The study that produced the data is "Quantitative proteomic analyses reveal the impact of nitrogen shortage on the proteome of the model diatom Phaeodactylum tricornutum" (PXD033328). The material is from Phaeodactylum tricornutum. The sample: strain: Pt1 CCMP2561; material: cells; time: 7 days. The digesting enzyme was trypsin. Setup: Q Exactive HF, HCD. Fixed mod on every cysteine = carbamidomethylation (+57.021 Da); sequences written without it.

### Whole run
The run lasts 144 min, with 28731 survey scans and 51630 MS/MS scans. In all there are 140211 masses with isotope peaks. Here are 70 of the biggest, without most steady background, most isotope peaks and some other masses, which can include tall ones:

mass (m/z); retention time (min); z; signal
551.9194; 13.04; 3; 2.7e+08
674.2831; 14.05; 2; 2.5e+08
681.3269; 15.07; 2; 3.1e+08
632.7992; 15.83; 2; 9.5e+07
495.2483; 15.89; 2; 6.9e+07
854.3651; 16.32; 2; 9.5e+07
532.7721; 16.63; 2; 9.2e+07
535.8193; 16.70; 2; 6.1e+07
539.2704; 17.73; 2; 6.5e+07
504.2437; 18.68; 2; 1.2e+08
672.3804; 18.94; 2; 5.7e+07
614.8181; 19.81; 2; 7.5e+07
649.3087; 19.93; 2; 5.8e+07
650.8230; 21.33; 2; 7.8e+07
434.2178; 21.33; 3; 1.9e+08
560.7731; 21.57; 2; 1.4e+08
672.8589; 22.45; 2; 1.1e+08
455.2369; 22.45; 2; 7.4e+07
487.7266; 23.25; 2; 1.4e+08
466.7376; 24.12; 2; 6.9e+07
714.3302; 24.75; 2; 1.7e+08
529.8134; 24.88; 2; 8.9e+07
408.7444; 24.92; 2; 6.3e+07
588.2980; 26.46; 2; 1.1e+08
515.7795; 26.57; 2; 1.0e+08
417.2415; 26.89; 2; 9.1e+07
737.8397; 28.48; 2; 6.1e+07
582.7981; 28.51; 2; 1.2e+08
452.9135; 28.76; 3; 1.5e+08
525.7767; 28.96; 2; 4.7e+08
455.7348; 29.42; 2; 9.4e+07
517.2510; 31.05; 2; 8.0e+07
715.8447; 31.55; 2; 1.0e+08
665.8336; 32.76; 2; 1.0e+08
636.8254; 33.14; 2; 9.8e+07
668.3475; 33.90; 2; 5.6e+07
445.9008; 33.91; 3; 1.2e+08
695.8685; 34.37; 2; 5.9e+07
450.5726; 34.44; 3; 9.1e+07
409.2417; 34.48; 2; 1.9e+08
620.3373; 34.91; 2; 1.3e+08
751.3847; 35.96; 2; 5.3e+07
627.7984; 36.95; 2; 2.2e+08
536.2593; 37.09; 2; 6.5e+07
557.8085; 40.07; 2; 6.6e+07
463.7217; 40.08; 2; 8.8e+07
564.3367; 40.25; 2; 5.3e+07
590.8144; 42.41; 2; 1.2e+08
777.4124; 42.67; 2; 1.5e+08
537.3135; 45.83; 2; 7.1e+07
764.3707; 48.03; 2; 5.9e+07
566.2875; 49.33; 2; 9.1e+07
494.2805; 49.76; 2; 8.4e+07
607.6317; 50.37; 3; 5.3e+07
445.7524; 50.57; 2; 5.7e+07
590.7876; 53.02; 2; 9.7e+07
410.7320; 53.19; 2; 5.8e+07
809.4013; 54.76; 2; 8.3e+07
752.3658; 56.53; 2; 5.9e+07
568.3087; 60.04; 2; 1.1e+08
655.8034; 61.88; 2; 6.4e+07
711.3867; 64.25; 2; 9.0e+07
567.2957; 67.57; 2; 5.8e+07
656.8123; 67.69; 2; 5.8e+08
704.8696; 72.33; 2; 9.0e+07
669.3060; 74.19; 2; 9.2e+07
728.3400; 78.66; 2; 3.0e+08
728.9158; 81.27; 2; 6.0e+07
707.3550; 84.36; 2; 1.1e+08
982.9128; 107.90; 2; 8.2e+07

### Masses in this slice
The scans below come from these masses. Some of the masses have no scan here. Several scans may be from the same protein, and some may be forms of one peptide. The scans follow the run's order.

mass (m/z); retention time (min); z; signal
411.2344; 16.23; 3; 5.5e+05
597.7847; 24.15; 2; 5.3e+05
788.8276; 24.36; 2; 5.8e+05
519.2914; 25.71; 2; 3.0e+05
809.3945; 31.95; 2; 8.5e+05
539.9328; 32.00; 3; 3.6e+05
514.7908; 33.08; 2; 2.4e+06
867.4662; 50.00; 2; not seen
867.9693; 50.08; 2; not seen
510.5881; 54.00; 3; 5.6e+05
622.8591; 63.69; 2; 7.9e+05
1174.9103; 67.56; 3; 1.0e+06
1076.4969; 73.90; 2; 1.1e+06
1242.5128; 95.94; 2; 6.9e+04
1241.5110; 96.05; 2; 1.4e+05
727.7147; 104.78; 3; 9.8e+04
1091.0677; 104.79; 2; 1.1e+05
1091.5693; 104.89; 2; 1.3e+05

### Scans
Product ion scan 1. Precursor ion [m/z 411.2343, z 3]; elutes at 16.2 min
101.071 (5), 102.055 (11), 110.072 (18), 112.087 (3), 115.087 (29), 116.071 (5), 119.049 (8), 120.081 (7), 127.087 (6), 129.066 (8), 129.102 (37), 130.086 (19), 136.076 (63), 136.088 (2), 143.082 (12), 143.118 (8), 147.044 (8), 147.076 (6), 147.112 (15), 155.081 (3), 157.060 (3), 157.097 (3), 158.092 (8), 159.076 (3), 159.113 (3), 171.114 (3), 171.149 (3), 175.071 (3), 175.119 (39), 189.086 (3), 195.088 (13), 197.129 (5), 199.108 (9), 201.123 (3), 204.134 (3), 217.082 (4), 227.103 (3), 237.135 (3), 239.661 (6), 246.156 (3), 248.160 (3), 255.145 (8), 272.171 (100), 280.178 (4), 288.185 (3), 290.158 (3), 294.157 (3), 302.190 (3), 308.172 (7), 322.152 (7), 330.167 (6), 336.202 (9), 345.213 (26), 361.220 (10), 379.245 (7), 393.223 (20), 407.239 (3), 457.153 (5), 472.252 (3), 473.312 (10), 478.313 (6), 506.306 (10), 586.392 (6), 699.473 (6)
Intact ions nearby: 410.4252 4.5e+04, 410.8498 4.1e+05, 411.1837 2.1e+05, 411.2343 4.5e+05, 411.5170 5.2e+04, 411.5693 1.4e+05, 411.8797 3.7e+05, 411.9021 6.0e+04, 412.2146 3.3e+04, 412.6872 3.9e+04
Hits:
1) AASSSELLKPTK (99%)
Annotated peaks: 102.055 imm. E, 115.087 a2, 116.071 y2-NH3²⁺, 129.102 y1-H2O, 130.086 y1-NH3, 143.082 b2, 147.112 y1, 248.160 y2, 345.213 y3, 473.312 y4, 586.392 y5, 699.473 y6

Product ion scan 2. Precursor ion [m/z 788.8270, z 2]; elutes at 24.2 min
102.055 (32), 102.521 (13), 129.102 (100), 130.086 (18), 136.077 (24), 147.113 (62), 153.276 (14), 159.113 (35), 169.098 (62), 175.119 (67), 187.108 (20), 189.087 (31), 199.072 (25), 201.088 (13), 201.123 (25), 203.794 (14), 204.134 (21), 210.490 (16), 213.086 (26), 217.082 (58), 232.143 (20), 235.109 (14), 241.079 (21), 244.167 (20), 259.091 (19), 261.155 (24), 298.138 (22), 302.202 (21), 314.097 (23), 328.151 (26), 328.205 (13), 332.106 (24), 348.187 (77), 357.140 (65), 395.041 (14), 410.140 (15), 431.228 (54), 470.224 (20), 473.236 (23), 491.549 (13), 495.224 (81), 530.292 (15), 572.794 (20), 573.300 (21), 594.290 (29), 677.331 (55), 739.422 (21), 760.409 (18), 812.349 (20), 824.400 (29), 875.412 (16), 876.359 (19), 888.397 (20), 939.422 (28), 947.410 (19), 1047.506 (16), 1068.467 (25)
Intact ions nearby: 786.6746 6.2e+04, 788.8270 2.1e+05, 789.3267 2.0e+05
Hits:
1) VSEEEDFM(+15.99)VM(+15.99)GSGK (99%)
Annotated peaks: 102.055 imm. E, 129.102 y1-H2O, 130.086 y1-NH3, 147.113 y1, 159.113 a2, 169.098 b2-H2O, 187.108 b2, 204.134 y2, 298.138 b3-H2O, 348.187 y4, 410.140 internal-DFM(+15.99), 431.228 y5-CH4SO, 495.224 y5, 530.292 y6-CH4SO, 594.290 y6, 677.331 y7-CH4SO, 824.400 y8-CH4SO, 888.397 y8, 939.422 y9-CH4SO, 1068.467 y10-CH4SO

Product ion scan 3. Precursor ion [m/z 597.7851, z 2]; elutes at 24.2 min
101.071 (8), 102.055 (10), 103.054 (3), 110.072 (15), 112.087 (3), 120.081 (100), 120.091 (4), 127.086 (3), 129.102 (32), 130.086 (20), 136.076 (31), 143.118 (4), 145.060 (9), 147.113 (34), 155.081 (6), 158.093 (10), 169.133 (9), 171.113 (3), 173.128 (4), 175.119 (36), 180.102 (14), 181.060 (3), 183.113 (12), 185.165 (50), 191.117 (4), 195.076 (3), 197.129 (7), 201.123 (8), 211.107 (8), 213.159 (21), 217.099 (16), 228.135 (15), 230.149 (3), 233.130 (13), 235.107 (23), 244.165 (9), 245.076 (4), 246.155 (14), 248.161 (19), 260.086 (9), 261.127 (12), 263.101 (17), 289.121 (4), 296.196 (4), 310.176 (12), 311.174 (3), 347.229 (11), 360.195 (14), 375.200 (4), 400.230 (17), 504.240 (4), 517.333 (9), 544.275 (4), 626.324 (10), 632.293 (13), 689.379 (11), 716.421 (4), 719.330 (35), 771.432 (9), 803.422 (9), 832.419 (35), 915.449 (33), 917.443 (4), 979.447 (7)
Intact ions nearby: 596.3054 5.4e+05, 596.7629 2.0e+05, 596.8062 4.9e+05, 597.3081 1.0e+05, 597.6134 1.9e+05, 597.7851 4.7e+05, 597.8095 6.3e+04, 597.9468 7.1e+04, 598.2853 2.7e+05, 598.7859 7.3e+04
Hits:
1) FDENGDGIVTK (99%)
Annotated peaks: 102.055 imm. E, 120.081 imm. F, 129.102 y1-H2O, 130.086 y1-NH3, 147.113 y1, 230.149 y2-H2O, 235.107 a2, 248.161 y2, 263.101 b2, 347.229 y3, 517.333 y5, 689.379 y7, 803.422 y8, 915.449 y9-NH3
Likely co-fragmented peptide: VIM(+15.99)LSQEEAR/2 at m/z 596.31, with 175.119 y1, 213.159 b2, 246.155 y2, 360.195 b3, 375.200 y3, 504.240 y4, 719.330 y6, 832.419 y7, 979.447 y8

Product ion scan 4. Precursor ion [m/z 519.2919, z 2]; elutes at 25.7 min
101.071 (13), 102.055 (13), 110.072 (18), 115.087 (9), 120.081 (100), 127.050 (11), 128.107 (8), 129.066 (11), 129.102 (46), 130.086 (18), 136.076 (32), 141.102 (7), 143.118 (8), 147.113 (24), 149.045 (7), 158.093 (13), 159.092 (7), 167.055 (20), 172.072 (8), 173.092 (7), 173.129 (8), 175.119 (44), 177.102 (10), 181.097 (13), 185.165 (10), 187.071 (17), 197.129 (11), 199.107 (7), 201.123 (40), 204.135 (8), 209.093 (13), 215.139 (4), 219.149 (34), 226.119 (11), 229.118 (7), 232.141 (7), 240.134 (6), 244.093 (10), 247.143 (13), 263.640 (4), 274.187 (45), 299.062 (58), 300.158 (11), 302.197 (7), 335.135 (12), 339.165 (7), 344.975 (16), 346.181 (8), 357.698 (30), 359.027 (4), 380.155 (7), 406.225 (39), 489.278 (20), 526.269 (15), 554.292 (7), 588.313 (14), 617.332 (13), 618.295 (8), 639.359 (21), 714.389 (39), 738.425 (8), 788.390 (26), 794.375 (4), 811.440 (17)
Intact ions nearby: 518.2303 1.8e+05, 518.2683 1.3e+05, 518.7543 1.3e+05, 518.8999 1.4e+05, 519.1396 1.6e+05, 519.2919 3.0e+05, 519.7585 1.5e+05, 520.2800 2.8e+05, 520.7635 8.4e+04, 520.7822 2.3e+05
Hits:
1) EGLVLHDVR (99%)
Annotated peaks: 102.055 a1, 110.072 imm. H, 158.093 y1-NH3, 175.119 y1, 187.071 b2, 263.640 y4²⁺, 274.187 y2, 300.158 b3, 526.269 y4, 639.359 y5, 738.425 y6
Likely co-fragmented peptide: DLPPQSIGGR/2 at m/z 520.28, with 229.118 b2, 232.141 y2, 489.278 y5, 617.332 y6, 714.389 y7, 811.440 y8

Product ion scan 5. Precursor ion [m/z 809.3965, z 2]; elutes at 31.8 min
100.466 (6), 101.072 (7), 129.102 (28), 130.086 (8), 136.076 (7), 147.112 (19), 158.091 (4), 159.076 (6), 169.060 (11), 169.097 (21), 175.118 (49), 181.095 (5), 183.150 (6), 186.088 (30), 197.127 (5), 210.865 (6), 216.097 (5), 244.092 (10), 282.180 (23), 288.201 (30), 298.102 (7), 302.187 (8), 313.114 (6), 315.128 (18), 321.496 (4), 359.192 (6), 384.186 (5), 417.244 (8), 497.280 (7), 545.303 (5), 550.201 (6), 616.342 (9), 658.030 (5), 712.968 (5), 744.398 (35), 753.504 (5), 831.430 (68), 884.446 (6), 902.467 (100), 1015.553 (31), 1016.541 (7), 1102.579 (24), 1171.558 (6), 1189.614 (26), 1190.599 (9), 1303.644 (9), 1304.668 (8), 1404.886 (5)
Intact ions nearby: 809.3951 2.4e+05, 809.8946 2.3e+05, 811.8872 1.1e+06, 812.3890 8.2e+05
Hits:
1) ANENSSIASGAAQELR (99%)
Annotated peaks: 101.072 imm. Q, 158.091 a2, 159.076 internal-AS, 169.060 b2-NH3, 175.118 y1, 186.088 b2, 216.097 internal-ASG, 244.092 internal-NE, 288.201 y2, 298.102 b3-NH3, 315.128 b3, 359.192 internal-SSIA, 417.244 y3, 545.303 y4, 616.342 y5, 744.398 y7, 831.430 y8, 884.446 y9-H2O, 902.467 y9, 1015.553 y10, 1102.579 y11, 1189.614 y12, 1303.644 y13

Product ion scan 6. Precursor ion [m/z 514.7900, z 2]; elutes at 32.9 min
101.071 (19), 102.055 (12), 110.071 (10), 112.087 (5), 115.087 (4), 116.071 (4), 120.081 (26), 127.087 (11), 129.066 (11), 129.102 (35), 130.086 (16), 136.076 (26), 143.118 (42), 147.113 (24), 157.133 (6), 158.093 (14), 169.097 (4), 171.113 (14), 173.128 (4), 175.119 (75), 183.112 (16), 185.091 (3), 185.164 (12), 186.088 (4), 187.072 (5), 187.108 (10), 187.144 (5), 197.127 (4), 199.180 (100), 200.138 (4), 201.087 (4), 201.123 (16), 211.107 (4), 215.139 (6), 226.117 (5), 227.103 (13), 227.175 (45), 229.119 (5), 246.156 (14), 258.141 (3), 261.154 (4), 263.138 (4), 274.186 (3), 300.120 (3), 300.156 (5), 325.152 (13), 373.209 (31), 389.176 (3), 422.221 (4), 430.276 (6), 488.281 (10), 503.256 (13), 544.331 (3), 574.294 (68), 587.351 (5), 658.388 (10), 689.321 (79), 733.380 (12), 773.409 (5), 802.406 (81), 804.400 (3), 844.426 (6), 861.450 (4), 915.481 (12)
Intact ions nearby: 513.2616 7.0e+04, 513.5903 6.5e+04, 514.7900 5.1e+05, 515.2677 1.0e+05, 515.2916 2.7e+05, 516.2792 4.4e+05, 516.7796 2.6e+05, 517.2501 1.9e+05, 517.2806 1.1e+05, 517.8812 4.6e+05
Hits:
1) LLIDAEQAR (99%)
Annotated peaks: 101.071 imm. Q, 102.055 imm. E, 112.087 imm. R-NH3, 158.093 y1-NH3, 175.119 y1, 187.072 internal-DA, 199.180 a2, 201.087 internal-AE, 201.123 internal-ID-CO, 227.175 b2, 229.119 internal-ID, 246.156 y2, 300.156 internal-IDA, 503.256 y4, 574.294 y5, 689.321 y6, 802.406 y7, 915.481 y8

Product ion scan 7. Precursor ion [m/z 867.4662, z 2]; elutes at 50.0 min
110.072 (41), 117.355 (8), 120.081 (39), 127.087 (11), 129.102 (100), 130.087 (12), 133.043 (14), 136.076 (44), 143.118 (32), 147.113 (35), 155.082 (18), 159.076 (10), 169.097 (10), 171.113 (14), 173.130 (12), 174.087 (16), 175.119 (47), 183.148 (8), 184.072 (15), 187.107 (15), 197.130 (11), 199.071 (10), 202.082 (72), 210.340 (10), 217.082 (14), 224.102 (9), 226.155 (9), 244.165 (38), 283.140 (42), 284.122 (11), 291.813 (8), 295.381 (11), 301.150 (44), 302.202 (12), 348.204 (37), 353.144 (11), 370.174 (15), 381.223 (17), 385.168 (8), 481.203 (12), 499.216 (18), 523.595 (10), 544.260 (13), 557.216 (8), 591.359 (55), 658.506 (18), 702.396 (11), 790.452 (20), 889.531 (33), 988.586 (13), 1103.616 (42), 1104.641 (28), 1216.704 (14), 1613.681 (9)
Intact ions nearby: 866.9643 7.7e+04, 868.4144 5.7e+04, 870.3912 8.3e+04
Hits:
1) NSVSEIDVVAQPLHPK with an M+1 precursor (99%)
Annotated peaks: 110.072 imm. H, 129.102 y1-H2O, 130.087 y1-NH3, 143.118 internal-VA-CO, 147.113 y1, 169.097 internal-SV-H2O, 171.113 internal-VA, 174.087 a2, 184.072 b2-H2O, 187.107 internal-SV, 199.071 internal-SE-H2O, 202.082 b2, 217.082 internal-SE, 226.155 y2-H2O, 244.165 y2, 283.140 b3-H2O, 284.122 b3-NH3, 301.150 b3, 348.204 internal-PLH, 370.174 b4-H2O, 381.223 y3, 499.216 b5-H2O, 591.359 y5, 702.396 y6-NH3, 790.452 y7, 889.531 y8, 988.586 y9, 1103.616 y10, 1216.704 y11

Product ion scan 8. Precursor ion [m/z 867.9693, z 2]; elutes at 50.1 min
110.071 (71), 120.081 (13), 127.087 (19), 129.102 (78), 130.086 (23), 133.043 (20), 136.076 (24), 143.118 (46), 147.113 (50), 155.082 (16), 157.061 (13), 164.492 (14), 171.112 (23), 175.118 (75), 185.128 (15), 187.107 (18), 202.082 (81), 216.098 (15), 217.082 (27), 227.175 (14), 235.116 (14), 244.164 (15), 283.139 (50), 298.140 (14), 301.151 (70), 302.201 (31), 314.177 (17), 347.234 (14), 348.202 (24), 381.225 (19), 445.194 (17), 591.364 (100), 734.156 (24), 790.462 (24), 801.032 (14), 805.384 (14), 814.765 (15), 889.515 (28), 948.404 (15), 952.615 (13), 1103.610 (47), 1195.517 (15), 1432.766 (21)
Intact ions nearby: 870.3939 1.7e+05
Hits:
1) NSVSEIDVVAQPLHPK with an M+2 precursor (99%)
Annotated peaks: 110.071 imm. H, 129.102 y1-H2O, 130.086 y1-NH3, 143.118 internal-VA-CO, 147.113 y1, 171.112 internal-VA, 187.107 internal-SV, 202.082 b2, 217.082 internal-SE, 244.164 y2, 283.139 b3-H2O, 301.151 b3, 348.202 internal-PLH, 381.225 y3, 445.194 internal-SEID, 591.364 y5, 790.462 y7, 889.515 y8, 1103.610 y10, 1432.766 y13

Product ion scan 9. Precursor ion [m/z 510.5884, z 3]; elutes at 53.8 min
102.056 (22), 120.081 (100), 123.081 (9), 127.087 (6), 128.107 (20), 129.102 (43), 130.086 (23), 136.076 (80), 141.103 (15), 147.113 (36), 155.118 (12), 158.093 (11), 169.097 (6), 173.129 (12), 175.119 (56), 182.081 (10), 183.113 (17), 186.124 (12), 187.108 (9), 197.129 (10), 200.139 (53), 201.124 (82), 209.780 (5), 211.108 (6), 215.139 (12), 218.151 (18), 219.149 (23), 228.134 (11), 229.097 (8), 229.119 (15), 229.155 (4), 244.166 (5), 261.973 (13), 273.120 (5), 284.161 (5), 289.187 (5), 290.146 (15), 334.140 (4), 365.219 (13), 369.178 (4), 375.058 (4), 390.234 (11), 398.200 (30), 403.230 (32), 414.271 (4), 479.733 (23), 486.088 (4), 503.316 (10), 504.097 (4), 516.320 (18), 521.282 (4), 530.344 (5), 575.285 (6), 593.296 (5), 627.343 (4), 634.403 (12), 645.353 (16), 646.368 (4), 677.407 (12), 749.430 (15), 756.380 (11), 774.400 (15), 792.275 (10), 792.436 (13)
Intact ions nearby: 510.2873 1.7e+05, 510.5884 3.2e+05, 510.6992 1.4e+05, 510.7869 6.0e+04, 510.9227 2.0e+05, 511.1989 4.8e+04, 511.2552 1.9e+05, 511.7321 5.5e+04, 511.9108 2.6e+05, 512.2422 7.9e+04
Hits:
1) KAEYTYEELLDR (99%)
Annotated peaks: 102.056 imm. E, 136.076 imm. Y, 158.093 y1-NH3, 175.119 y1, 183.113 b2-NH3, 200.139 b2, 273.120 y2-NH3, 290.146 y2, 403.230 y3, 516.320 y4, 575.285 b5-H2O, 593.296 b5, 627.343 y5-H2O, 645.353 y5, 774.400 y6

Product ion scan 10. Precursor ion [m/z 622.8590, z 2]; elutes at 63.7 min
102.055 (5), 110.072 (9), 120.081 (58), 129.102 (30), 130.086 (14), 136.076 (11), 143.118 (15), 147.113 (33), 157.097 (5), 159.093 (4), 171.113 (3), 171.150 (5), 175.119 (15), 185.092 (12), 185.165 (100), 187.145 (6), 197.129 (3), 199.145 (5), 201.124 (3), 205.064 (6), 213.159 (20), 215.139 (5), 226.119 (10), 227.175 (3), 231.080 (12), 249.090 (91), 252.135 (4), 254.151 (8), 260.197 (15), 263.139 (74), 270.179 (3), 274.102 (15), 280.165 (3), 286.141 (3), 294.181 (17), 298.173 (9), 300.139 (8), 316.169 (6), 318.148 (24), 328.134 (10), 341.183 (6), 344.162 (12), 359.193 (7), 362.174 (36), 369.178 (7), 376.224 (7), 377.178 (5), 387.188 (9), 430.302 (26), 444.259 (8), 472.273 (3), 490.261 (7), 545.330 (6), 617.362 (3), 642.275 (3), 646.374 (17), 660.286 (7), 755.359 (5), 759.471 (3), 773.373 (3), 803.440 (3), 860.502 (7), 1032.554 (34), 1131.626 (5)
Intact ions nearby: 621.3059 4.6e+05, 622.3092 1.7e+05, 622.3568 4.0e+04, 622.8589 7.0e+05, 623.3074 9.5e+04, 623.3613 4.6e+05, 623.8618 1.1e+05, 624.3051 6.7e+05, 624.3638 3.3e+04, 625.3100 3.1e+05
Hits:
1) IVGDTITDGILK (99%)
Annotated peaks: 129.102 y1-H2O, 130.086 y1-NH3, 147.113 y1, 185.165 a2, 213.159 b2, 260.197 y2, 270.179 b3, 274.102 internal-GDT, 286.141 internal-DGI, 387.188 internal-GDTI, 430.302 y4, 545.330 y5, 646.374 y6, 860.502 y8, 1032.554 y10, 1131.626 y11

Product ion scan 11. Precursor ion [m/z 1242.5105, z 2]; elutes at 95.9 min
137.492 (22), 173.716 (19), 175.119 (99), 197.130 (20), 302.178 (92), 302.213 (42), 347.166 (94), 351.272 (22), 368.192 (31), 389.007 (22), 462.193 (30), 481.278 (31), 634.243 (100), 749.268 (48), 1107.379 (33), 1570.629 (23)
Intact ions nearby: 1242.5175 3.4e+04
Hits:
1) AGIGSILDFAAEDDGEGDDGDDGDR with an M+2 precursor (90%)
Annotated peaks: 175.119 y1, 347.166 y3, 368.192 b5-H2O, 462.193 y4, 481.278 b6-H2O, 634.243 y6, 749.268 y7, 1107.379 y11

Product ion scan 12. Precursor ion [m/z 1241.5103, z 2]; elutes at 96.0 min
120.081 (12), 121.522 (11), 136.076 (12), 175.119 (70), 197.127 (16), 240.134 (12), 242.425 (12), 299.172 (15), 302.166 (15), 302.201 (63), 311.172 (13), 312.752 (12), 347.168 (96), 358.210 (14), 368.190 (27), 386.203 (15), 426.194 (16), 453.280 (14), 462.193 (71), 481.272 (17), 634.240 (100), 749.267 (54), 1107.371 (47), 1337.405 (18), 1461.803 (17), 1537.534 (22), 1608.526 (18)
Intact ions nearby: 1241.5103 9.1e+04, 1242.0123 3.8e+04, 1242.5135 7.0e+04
Hits:
1) AGIGSILDFAAEDDGEGDDGDDGDR (90%)
Annotated peaks: 120.081 imm. F, 175.119 y1, 299.172 b4, 347.168 y3, 358.210 a5, 368.190 b5-H2O, 386.203 b5, 462.193 y4, 481.272 b6-H2O, 634.240 y6, 749.267 y7, 1107.371 y11, 1537.534 y15, 1608.526 y16

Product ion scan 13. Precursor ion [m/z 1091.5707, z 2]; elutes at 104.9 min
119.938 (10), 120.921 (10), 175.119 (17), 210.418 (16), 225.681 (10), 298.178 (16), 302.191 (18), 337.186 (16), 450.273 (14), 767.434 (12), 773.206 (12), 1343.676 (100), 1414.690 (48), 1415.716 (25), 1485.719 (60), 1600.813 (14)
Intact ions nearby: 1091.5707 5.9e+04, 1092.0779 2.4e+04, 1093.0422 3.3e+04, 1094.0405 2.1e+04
Hits:
1) EVGPLSLAAPTDEEIELIER with an M+1 precursor (60%)
2) anything else (40%)
Annotated peaks: 175.119 y1, 298.178 internal-PLS, 767.434 b8, 1343.676 y11, 1414.690 y12, 1485.719 y13

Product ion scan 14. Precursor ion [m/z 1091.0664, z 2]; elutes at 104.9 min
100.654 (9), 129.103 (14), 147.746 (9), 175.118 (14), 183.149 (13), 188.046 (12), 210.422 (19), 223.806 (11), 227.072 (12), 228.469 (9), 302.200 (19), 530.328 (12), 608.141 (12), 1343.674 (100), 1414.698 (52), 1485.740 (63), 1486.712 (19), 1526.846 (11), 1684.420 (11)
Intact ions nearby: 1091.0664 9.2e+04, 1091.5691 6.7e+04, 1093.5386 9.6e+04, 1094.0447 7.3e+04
Hits:
1) EVGPLSLAAPTDEEIELIER (90%)
Annotated peaks: 175.118 y1, 530.328 y4, 1343.674 y11, 1414.698 y12, 1485.740 y13

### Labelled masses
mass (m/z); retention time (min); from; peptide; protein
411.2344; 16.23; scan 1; AASSSELLKPTK; Hyaluronan/mRNA-binding protein domain-containing protein (B7GBL5)
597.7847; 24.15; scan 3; FDENGDGIVTK; Proline dehydrogenase (A0A8J9RZQ4)
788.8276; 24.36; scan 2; VSEEEDFM(+15.99)VM(+15.99)GSGK; Hyaluronan/mRNA-binding protein domain-containing protein (B7GBL5)
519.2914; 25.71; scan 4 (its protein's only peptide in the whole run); EGLVLHDVR; Amine oxidase (A0A8J9T229) (rests on one peptide)
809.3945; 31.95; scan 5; ANENSSIASGAAQELR; Proline dehydrogenase (A0A8J9RZQ4)
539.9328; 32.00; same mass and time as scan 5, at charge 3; ANENSSIASGAAQELR; Proline dehydrogenase (A0A8J9RZQ4)
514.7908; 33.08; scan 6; LLIDAEQAR; Proline dehydrogenase (A0A8J9RZQ4)
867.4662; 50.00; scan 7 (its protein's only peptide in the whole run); NSVSEIDVVAQPLHPK with an M+1 precursor; Amine oxidase (A0A8J9T229) (rests on one peptide)
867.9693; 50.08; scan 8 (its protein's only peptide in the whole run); NSVSEIDVVAQPLHPK with an M+2 precursor; Amine oxidase (A0A8J9T229) (rests on one peptide)
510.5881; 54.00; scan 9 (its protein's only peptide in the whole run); KAEYTYEELLDR; Translation initiation factor IF2/IF5 domain-containing protein (A0A8J9S1U7) (rests on one peptide)
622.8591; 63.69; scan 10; IVGDTITDGILK; Proline dehydrogenase (A0A8J9RZQ4)
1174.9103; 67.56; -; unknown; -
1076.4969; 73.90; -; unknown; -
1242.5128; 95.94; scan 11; AGIGSILDFAAEDDGEGDDGDDGDR with an M+2 precursor; Proline dehydrogenase (A0A8J9RZQ4)
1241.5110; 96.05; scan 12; AGIGSILDFAAEDDGEGDDGDDGDR; Proline dehydrogenase (A0A8J9RZQ4)
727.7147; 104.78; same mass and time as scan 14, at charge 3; EVGPLSLAAPTDEEIELIER; Proline dehydrogenase (A0A8J9RZQ4)
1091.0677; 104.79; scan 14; EVGPLSLAAPTDEEIELIER; Proline dehydrogenase (A0A8J9RZQ4)
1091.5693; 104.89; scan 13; EVGPLSLAAPTDEEIELIER with an M+1 precursor (uncertain); Proline dehydrogenase (A0A8J9RZQ4), if the peptide is right

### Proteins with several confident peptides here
- Scans 1 and 2: 2 peptides of Hyaluronan/mRNA-binding protein domain-containing protein (PHATRDRAFT_40626, B7GBL5). These scans cover residues 135-146 and 161-174 of its 292 residues.
- Scans 3, 5, 6, 10, 11, 12 and 14: 6 peptides of Proline dehydrogenase (PTTT1_LOCUS7017, A0A8J9RZQ4). These scans cover residues 45-56, 82-106, 188-198, 253-272, 291-299 and 484-499 of its 509 residues. Scan 13 may belong here too.
- Scans 4, 7 and 8: 2 peptides of Amine oxidase (PTTT1_LOCUS13067, A0A8J9T229). These scans cover residues 36-44 and 230-245 of its 389 residues.